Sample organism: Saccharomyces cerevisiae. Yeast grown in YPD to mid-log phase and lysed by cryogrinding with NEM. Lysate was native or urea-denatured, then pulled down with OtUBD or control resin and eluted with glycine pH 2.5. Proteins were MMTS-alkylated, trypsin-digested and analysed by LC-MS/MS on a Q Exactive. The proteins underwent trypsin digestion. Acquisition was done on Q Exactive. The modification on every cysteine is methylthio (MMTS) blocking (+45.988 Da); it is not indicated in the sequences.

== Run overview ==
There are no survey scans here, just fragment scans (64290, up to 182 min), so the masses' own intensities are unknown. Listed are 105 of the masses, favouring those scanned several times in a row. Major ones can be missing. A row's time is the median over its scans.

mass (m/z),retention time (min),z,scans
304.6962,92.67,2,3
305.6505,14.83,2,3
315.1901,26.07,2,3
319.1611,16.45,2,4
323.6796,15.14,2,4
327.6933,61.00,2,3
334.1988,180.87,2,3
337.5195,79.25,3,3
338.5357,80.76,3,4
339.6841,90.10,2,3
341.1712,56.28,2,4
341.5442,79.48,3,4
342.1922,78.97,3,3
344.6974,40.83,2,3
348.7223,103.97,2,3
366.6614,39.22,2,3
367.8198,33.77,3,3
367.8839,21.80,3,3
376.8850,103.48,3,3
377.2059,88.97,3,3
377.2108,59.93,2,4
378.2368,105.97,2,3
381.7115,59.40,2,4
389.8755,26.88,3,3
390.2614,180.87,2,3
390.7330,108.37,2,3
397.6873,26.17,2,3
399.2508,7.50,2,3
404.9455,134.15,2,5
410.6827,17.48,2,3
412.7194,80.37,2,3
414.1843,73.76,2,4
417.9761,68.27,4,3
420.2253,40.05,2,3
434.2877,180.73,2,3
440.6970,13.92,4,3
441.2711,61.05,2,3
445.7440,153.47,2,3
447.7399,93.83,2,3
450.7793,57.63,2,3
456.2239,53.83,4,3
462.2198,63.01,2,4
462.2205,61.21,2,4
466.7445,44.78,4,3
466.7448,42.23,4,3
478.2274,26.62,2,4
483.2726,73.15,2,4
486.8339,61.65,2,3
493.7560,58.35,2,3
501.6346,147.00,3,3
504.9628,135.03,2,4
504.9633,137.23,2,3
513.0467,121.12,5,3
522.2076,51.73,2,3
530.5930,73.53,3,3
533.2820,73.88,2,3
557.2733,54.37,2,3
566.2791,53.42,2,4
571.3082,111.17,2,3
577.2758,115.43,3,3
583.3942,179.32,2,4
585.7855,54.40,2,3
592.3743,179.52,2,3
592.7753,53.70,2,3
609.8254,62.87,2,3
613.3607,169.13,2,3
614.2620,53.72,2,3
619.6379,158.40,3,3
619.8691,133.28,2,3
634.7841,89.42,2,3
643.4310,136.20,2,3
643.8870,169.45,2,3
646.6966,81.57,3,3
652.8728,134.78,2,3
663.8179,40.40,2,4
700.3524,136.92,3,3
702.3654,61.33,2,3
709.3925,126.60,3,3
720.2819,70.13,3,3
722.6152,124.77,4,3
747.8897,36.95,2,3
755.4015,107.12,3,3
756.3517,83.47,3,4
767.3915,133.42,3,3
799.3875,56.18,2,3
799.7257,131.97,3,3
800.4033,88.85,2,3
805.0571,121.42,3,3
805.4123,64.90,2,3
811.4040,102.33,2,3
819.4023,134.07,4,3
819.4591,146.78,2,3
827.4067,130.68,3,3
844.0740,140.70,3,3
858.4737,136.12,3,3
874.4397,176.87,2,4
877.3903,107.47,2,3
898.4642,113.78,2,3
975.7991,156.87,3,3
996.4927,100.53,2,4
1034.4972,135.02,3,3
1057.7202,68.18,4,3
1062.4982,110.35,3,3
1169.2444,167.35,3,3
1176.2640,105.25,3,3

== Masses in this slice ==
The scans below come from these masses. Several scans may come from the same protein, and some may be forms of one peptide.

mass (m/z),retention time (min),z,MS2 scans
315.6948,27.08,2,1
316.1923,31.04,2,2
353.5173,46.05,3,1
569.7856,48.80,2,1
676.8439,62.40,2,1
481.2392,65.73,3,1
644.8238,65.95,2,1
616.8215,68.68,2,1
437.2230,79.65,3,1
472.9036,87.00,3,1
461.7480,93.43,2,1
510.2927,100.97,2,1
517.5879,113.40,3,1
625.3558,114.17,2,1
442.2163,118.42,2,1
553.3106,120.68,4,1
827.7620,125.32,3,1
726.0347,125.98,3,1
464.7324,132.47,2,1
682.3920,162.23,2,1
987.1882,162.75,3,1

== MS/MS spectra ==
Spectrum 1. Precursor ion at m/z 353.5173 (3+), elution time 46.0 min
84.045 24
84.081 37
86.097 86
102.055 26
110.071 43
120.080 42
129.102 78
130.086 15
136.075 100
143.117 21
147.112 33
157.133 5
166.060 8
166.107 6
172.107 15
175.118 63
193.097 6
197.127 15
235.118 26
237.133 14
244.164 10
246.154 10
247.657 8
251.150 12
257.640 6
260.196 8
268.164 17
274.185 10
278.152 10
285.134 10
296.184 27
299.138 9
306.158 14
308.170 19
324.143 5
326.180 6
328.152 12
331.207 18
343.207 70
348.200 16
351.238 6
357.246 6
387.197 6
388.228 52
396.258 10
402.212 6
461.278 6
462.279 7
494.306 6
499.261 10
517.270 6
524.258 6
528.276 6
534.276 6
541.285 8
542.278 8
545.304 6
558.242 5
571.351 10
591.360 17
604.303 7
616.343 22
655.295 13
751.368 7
Peptide call: AVHFSEGGVR
Confidence: 0.99
Peak identities:
mz,ion
84.045,imm E-H2O
102.055,imm E
110.071,imm H
120.080,imm F
143.117,a2
166.107,y3^2
175.118,y1
274.185,y2
308.170,b3
331.207,y3
388.228,y4
499.261,y5-H2O
517.270,y5
524.258,b5-H2O
604.303,y6
751.368,y7

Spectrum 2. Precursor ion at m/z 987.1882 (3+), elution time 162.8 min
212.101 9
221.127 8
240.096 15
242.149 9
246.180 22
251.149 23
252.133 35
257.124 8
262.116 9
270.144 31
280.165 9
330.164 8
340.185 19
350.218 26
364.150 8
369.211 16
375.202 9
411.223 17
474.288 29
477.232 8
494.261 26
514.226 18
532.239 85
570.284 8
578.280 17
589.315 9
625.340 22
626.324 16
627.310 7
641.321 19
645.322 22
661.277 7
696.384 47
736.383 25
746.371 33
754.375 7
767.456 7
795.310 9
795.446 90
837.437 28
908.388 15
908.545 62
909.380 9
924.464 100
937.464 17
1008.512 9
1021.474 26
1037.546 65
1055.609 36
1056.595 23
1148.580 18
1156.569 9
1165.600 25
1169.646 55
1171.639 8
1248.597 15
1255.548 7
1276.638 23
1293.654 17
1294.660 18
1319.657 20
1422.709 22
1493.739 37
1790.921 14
Peptide call: IHVFQAVIFNPSLAEQQISTFDDIVK
Confidence: 0.99
Peak identities:
mz,ion
212.101,int(NP)
242.149,int(QI)
246.180,y2
251.149,b2
257.124,int(QQ)
262.116,int(FN)
340.185,b6-NH3^2
350.218,b3
364.150,int(TFD)
369.211,int(PSLA)
375.202,int(VFQ)
474.288,y4
589.315,y5
625.340,b5
696.384,b6
736.383,y6
767.456,a7
795.446,b7
837.437,y7
908.545,b8
924.464,y8
1037.546,y9
1055.609,b9
1148.580,y10-NH3
1165.600,y10
1169.646,b10
1276.638,y11-NH3
1293.654,y11
1294.660,y11+i
1422.709,y12
1493.739,y13
1790.921,y16

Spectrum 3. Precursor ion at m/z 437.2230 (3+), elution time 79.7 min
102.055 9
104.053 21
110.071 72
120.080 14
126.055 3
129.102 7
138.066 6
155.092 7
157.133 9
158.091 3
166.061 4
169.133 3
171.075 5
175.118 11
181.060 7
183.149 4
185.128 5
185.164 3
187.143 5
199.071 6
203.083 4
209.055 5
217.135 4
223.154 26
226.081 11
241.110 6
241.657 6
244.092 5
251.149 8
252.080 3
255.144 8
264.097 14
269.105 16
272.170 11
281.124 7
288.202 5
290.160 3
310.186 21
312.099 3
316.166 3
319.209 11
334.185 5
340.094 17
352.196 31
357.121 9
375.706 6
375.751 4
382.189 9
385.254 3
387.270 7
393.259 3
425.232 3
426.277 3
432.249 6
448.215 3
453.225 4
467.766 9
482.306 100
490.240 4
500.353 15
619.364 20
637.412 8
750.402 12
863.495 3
Peptide call: no confident match

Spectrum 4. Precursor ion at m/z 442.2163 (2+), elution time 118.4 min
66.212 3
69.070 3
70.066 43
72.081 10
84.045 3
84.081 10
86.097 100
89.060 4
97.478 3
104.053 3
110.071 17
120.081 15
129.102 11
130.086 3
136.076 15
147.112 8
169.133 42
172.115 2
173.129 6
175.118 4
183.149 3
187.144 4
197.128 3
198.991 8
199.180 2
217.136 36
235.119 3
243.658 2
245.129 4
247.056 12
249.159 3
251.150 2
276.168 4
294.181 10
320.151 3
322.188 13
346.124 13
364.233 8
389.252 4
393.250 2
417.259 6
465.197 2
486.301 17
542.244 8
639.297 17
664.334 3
Peptide call: IMPCVFK
Confidence: 0.99
Peak identities:
mz,ion
70.066,imm P
72.081,imm V
84.081,imm K-NH3
86.097,imm L/I
104.053,imm M
120.081,imm F
129.102,y1-H2O
130.086,y1-NH3
147.112,y1
217.136,a2
245.129,b2
247.056,int(PC)
276.168,y2-H2O
294.181,y2
320.151,y5^2
346.124,int(PCV)
393.250,y3
542.244,y4
639.297,y5

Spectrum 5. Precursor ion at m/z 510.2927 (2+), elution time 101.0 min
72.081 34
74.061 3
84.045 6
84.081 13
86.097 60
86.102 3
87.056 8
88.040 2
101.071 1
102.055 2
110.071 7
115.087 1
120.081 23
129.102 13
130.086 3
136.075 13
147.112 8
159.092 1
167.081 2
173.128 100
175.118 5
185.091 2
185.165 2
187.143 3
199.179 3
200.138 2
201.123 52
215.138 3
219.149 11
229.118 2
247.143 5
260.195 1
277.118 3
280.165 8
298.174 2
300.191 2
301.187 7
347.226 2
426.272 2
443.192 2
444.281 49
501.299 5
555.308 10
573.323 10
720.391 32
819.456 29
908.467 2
Peptide call: SLVFEPSIK
Confidence: 0.99
Peak identities:
mz,ion
72.081,imm V
84.045,imm E-H2O
84.081,imm K-NH3
86.097,imm L/I
102.055,imm E
120.081,imm F
129.102,y1-H2O
130.086,y1-NH3
147.112,y1
167.081,int(PS-H2O)
173.128,a2
185.091,int(PS)
201.123,b2
219.149,int(VF-CO)
247.143,int(VF)
260.195,y2
277.118,int(FE)
280.165,int(PSI-H2O)
298.174,int(PSI)
300.191,b3
347.226,y3
426.272,y4-H2O
444.281,y4
555.308,y5-H2O
573.323,y5
720.391,y6
819.456,y7

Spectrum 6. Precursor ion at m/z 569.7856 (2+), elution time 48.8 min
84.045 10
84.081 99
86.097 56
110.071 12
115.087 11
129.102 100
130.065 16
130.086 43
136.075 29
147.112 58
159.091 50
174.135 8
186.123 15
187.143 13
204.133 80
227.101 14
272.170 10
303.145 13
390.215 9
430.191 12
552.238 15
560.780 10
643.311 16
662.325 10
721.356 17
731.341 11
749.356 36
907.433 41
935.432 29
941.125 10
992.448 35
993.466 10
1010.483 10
Peptide call: YRVENSWGK
Confidence: 0.98
Peak identities:
mz,ion
84.045,imm E-H2O
84.081,imm K-NH3
129.102,y1-H2O
130.086,y1-NH3
136.075,imm Y
147.112,y1
159.091,imm W
186.123,y2-H2O
204.133,y2
303.145,b2-NH3
390.215,y3
430.191,int(VENS)
560.780,precursor-H2O^2
662.325,b5
721.356,a6
731.341,b6-H2O
749.356,b6
907.433,a7
935.432,b7
992.448,b8

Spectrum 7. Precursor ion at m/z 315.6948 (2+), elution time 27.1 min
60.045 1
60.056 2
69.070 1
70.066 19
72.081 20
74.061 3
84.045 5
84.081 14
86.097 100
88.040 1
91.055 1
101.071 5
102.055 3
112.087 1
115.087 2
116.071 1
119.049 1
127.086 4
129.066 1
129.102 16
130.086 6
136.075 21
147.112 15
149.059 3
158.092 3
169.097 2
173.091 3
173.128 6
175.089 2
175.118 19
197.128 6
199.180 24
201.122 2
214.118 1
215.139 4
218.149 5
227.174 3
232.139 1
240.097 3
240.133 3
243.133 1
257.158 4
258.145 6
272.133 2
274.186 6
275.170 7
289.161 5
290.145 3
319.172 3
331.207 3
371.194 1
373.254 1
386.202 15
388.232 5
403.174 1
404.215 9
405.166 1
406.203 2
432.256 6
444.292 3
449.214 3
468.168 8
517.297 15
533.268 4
Peptide call: no reliable match

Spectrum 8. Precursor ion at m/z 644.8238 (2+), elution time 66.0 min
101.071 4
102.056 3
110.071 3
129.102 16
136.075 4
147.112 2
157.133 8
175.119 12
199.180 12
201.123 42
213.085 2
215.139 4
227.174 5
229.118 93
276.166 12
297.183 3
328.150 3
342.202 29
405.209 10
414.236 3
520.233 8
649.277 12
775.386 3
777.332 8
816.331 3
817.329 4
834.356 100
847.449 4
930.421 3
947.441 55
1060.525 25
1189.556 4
Peptide call: VEILGQEDETR
Confidence: 0.99
Peak identities:
mz,ion
101.071,imm Q
102.056,imm E
175.119,y1
199.180,int(IL-CO)
201.123,a2
227.174,int(IL)
229.118,b2
276.166,y2
342.202,b3
405.209,y3
520.233,y4
649.277,y5
777.332,y6
817.329,y7-NH3
834.356,y7
930.421,y8-NH3
947.441,y8
1060.525,y9
1189.556,y10

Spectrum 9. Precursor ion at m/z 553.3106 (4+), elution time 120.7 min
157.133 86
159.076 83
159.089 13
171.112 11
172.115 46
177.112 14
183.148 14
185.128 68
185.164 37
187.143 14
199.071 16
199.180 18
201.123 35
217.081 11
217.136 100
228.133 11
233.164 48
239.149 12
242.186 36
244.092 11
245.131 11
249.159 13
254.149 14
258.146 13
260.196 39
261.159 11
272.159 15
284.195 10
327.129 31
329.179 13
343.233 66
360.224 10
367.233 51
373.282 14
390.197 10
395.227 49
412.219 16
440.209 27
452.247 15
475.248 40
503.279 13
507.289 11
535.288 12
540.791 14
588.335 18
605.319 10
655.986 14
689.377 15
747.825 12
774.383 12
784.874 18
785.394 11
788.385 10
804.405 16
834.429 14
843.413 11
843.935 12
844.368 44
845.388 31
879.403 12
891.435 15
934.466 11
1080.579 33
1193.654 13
Peptide call: LAVLKDTEFIDQNHNVLLK
Confidence: 0.90
Peak identities:
mz,ion
157.133,a2
185.128,b2
187.143,y3^2
242.186,y2-H2O
260.196,y2
284.195,b3
373.282,y3
540.791,y9^2
588.335,y10-H2O^2
605.319,y15^3
804.405,b14-NH3^2
834.429,y14-H2O^2
843.413,y14^2
1080.579,y9
1193.654,y10

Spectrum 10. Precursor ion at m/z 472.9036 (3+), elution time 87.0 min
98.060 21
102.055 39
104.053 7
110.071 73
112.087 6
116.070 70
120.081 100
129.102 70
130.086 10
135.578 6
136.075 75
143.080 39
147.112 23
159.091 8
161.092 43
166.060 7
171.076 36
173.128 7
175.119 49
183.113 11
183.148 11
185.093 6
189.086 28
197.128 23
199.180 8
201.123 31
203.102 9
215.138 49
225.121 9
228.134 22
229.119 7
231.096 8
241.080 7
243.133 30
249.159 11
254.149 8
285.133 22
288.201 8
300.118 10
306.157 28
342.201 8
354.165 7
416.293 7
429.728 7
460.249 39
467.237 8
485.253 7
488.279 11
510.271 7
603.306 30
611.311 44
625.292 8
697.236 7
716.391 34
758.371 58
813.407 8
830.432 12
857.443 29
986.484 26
Peptide call: STEIEVFHPAMR
Confidence: 0.99
Peak identities:
mz,ion
102.055,imm E
104.053,imm M
110.071,imm H
112.087,imm R-NH3
120.081,imm F
161.092,a2
171.076,b2-H2O
175.119,y1
189.086,b2
229.119,y4-NH3^2
300.118,b3-H2O
306.157,y2
342.201,int(IEV)
611.311,y5
758.371,y6
857.443,y7
986.484,y8

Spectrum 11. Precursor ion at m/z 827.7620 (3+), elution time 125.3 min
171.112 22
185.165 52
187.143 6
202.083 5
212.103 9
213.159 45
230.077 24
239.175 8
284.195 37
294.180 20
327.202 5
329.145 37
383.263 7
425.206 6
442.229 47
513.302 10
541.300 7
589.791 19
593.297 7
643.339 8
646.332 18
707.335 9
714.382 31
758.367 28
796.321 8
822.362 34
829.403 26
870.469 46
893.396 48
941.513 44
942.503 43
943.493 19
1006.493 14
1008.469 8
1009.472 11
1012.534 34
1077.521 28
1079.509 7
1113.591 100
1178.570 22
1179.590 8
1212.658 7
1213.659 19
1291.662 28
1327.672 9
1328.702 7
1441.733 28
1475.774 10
Peptide call: VAIVQDTQHADLLAIADNEGM(+15.99)IK
Confidence: 0.99
Peak identities:
mz,ion
171.112,b2
284.195,b3
383.263,b4
589.791,b11^2
593.297,y5
643.339,y12-H2O^2
646.332,b12^2
707.335,y6
758.367,y7-CH4SO
822.362,y7
829.403,y8-CH4SO
893.396,y8
1006.493,y9
1077.521,y10
1178.570,b11
1291.662,b12
1475.774,b14

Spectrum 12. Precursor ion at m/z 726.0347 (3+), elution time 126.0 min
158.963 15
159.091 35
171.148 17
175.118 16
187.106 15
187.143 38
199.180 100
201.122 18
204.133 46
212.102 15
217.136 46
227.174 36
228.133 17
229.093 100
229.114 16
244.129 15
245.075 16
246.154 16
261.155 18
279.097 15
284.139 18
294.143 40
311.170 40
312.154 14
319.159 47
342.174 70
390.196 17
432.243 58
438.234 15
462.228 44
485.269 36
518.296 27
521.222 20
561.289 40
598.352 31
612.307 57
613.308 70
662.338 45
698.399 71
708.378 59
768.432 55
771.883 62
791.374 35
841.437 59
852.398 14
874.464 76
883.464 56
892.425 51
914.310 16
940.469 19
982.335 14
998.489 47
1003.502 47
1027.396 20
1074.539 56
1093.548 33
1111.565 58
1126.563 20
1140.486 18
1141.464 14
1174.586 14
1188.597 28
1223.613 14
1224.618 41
Peptide call: KDVAALNEFNAETNNILDGK
Confidence: 0.99
Peak identities:
mz,ion
187.106,y2-NH3
204.133,y2
244.129,b2
319.159,y3
342.174,int(NNI)
432.243,y4
485.269,b5
598.352,b6
841.437,b8
874.464,y8
1003.502,y9
1074.539,y10

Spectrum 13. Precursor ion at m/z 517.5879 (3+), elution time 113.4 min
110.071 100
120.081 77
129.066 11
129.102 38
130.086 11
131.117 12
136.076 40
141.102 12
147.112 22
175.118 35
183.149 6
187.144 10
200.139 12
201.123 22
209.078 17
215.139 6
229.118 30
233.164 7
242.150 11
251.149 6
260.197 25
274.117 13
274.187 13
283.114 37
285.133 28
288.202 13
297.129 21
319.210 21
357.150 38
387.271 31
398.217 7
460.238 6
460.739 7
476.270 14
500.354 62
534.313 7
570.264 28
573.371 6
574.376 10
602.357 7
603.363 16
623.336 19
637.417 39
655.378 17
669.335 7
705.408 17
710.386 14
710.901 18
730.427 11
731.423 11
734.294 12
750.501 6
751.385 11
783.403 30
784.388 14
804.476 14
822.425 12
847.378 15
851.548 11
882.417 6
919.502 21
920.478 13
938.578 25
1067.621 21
Peptide call: FHIGDVDGSFTDIK
Confidence: 0.99
Peak identities:
mz,ion
110.071,imm H
120.081,imm F
129.102,y1-H2O
130.086,y1-NH3
147.112,y1
260.197,y2
285.133,b2
398.217,b3
476.270,y4
570.264,b5
623.336,y5
669.335,b6
882.417,y8

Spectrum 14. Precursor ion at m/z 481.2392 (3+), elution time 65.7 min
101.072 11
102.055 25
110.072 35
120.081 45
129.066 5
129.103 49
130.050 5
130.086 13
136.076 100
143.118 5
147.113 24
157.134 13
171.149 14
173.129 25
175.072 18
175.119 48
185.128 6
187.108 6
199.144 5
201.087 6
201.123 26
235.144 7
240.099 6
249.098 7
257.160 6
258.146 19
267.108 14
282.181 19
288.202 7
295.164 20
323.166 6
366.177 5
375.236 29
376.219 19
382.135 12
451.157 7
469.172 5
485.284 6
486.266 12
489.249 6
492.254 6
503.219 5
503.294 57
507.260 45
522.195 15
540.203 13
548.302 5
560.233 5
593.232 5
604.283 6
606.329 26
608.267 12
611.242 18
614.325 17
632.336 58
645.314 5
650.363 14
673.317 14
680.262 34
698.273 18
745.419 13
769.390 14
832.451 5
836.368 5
Peptide call: DSGKDGLYVMTQK
Confidence: 0.99
Peak identities:
mz,ion
101.072,imm Q
129.103,y1-H2O
130.086,y1-NH3
136.076,imm Y
147.113,y1
175.072,a2
257.160,y2-H2O
258.146,y2-NH3
376.219,y3
489.249,y4-H2O
507.260,y4
560.233,b6
606.329,y5
673.317,b7
769.390,y6
Likely co-fragmented peptide: EHDSAASLEQSLR, charge 3, m/z 481.57; its peaks: y1 175.119, b2 267.108, y2 288.202, y3 375.236, b3 382.135, b4 469.172, y4 503.294, b5 540.203, b6 611.242, y5 632.336, b7 698.273, y6 745.419, y7 832.451

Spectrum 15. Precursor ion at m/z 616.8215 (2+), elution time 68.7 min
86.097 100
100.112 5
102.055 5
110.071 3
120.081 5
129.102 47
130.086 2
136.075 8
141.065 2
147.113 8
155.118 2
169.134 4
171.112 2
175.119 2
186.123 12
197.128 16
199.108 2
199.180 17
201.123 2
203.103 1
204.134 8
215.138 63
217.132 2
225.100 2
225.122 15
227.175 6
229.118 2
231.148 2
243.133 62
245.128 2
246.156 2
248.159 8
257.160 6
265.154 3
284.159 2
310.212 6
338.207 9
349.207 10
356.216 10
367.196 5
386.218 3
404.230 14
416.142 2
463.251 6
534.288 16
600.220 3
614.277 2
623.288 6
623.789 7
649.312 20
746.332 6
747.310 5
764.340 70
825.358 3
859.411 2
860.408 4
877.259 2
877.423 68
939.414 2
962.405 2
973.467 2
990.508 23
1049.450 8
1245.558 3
Peptide call: ELIIDDANTTK
Confidence: 0.99
Peak identities:
mz,ion
86.097,imm L/I
102.055,a1
129.102,y1-H2O
130.086,y1-NH3
147.113,y1
199.180,int(LI-CO)
201.123,int(ID-CO)
203.103,int(TT)
215.138,a2
225.122,b2-H2O
227.175,int(LI)
229.118,int(ID)
243.133,b2
248.159,y2
338.207,b3-H2O
349.207,y3
356.216,b3
416.142,int(DDAN)
463.251,y4
534.288,y5
649.312,y6
746.332,y7-H2O
747.310,y7-NH3
764.340,y7
859.411,y8-H2O
877.423,y8
990.508,y9

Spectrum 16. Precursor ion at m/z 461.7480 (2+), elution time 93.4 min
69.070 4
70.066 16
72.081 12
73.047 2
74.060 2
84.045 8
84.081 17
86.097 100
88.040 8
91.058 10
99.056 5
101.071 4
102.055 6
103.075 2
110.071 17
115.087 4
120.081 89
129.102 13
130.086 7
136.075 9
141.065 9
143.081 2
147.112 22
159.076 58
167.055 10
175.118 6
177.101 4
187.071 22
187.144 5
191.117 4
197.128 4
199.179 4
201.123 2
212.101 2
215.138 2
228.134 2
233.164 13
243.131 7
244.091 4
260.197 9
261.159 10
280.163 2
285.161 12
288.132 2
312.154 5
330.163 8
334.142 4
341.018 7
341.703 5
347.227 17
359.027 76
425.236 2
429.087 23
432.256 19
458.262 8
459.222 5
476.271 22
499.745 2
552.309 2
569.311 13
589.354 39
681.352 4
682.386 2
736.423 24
Peptide call: DAFLESIK
Confidence: 0.99
Peak identities:
mz,ion
84.045,imm E-H2O
84.081,imm K-NH3
86.097,imm L/I
88.040,a1
102.055,imm E
120.081,imm F
129.102,y1-H2O
130.086,y1-NH3
147.112,y1
159.076,a2
187.071,b2
201.123,int(SI)
215.138,int(LE-CO)
233.164,int(FL-CO)
243.131,int(LE)
260.197,y2
261.159,int(FL)
312.154,int(LES-H2O)
330.163,int(LES)
334.142,b3
347.227,y3
458.262,y4-H2O
476.271,y4
589.354,y5
736.423,y6

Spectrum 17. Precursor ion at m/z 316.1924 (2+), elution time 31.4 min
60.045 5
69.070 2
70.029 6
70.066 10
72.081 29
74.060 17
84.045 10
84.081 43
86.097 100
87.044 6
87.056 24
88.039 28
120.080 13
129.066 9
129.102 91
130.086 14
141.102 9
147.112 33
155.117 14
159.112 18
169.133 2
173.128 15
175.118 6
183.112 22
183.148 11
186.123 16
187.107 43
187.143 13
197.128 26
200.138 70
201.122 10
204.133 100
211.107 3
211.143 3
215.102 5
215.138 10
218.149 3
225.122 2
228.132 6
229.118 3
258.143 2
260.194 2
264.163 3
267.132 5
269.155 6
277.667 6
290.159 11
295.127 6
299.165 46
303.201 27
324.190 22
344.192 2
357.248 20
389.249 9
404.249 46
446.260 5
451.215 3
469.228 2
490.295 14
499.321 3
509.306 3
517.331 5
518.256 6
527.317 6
Peptide call: unidentified

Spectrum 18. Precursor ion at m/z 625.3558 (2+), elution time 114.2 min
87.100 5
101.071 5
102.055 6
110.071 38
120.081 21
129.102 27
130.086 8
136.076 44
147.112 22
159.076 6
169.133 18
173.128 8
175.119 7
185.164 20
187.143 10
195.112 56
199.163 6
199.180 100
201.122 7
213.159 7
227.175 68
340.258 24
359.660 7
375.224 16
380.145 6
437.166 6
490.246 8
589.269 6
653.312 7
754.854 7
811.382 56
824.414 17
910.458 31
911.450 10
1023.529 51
Peptide call: IILVGTYDLDK
Confidence: 0.99
Peak identities:
mz,ion
129.102,y1-H2O
130.086,y1-NH3
136.076,imm Y
147.112,y1
159.076,int(GT)
185.164,int(LV-CO)
199.180,a2
213.159,int(LV)
227.175,b2
340.258,b3
375.224,y3
380.145,int(TYD)
437.166,int(GTYD)
490.246,y4
653.312,y5
811.382,y7
910.458,y8
1023.529,y9

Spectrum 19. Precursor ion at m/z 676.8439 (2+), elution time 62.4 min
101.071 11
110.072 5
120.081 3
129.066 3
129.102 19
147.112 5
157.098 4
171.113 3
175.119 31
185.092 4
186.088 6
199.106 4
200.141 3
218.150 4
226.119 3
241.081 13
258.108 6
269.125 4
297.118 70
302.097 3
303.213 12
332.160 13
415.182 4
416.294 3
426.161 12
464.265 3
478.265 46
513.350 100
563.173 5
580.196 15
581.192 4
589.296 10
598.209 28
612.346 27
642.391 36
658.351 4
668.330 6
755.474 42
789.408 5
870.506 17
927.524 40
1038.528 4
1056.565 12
Peptide call: (-17.03)-QGQEGDIEPLKR
Confidence: 0.99
Peak identities:
mz,ion
101.071,imm Q
175.119,y1
186.088,int(GQ)
258.108,int(QE)
269.125,a3
297.118,b3
302.097,int(EGD)
303.213,y2
415.182,int(EGDI)
416.294,y3
426.161,b4
464.265,y8^2
513.350,y4
580.196,b6-H2O
598.209,b6
642.391,y5
668.330,precursor-NH3^2
755.474,y6
870.506,y7
927.524,y8
1056.565,y9

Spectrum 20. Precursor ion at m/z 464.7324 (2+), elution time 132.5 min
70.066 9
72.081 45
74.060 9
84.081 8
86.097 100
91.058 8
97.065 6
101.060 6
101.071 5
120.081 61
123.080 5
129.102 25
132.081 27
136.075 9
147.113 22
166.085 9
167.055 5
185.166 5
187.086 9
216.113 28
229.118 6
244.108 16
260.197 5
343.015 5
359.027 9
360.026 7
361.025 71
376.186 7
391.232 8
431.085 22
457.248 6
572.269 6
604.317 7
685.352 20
Peptide call: GWLDFYK
Confidence: 0.98
Peak identities:
mz,ion
84.081,imm K-NH3
86.097,imm L/I
120.081,imm F
129.102,y1-H2O
136.075,imm Y
147.113,y1
216.113,a2
229.118,int(LD)
244.108,b2
376.186,int(LDF)
457.248,y3
572.269,y4
685.352,y5

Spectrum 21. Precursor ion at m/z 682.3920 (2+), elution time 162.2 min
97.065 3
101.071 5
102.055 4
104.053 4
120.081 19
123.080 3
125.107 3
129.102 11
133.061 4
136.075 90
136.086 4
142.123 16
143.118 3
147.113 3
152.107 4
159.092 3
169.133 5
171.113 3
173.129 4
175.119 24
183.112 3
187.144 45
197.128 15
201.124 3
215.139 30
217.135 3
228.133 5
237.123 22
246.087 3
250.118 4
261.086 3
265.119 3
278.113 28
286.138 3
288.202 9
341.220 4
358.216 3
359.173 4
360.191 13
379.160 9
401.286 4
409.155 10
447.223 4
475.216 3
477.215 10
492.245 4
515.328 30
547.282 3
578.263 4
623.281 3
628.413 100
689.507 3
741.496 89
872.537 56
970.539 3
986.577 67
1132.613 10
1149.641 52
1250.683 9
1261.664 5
Peptide call: LTYNMILNLLR
Confidence: 0.99
Peak identities:
mz,ion
104.053,imm M
136.075,imm Y
175.119,y1
187.144,a2
197.128,b2-H2O
215.139,b2
228.133,int(LN)
237.123,int(TY-CO)
246.087,int(NM)
250.118,int(YN-CO)
265.119,int(TY)
278.113,int(YN)
288.202,y2
341.220,int(ILN)
358.216,int(MIL)
359.173,int(NMI)
360.191,b3-H2O
379.160,int(TYN)
401.286,y3
409.155,int(YNM)
475.216,b4-NH3
492.245,b4
515.328,y4
623.281,b5
628.413,y5
741.496,y6
872.537,y7
986.577,y8
1132.613,y9-NH3
1149.641,y9
1250.683,y10

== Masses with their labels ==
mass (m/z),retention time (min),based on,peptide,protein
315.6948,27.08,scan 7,no label,-
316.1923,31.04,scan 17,no label,-
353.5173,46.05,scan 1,AVHFSEGGVR,RTG2
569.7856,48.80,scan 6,YRVENSWGK,LAP3
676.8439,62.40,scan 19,(-17.03)-QGQEGDIEPLKR,UBP2
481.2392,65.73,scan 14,DSGKDGLYVMTQK,LAP3
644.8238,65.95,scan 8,VEILGQEDETR,RTG2
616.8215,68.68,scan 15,ELIIDDANTTK,RTG2
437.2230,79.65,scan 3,no label,-
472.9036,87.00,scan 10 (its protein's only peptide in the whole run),STEIEVFHPAMR,YDL144C (rests on one peptide)
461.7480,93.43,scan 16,DAFLESIK,UBP2
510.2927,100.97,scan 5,SLVFEPSIK,RSE1
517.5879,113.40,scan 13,FHIGDVDGSFTDIK,RSE1
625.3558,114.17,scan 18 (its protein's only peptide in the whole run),IILVGTYDLDK,RRT2 (rests on one peptide)
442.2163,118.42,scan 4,IMPCVFK,RTG2
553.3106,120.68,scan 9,LAVLKDTEFIDQNHNVLLK,SKI2
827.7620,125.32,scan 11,VAIVQDTQHADLLAIADNEGM(+15.99)IK,RSE1
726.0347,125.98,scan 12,KDVAALNEFNAETNNILDGK,SKI2
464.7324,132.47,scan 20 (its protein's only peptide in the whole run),GWLDFYK,SWD1 (rests on one peptide)
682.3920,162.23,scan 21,LTYNMILNLLR,SKI2
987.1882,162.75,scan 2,IHVFQAVIFNPSLAEQQISTFDDIVK,UBP2

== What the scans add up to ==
- Scans 1, 4, 8 and 15: 4 peptides of Retrograde regulation protein 2 (RTG2, P32608). These scans cover residues 43-49, 129-139, 326-335 and 518-528 of its 588 residues.
- Scans 2, 16 and 19: 3 peptides of Ubiquitin carboxyl-terminal hydrolase 2 (UBP2, Q01476). These scans cover residues 150-175, 1125-1132 and 1258-1269 of its 1272 residues.
- Scans 5, 11 and 13: 3 peptides of Pre-mRNA-splicing factor RSE1 (RSE1, Q04693). These scans cover residues 463-471, 679-701 and 753-766 of its 1361 residues.
- Scans 6 and 14: 2 peptides of Cysteine proteinase 1, mitochondrial (LAP3, Q01532). These scans cover residues 417-438 of its 483 residues.
- Scans 9, 12 and 21: 3 peptides of Antiviral helicase SKI2 (SKI2, P35207). These scans cover residues 806-816, 998-1017 and 1096-1114 of its 1287 residues.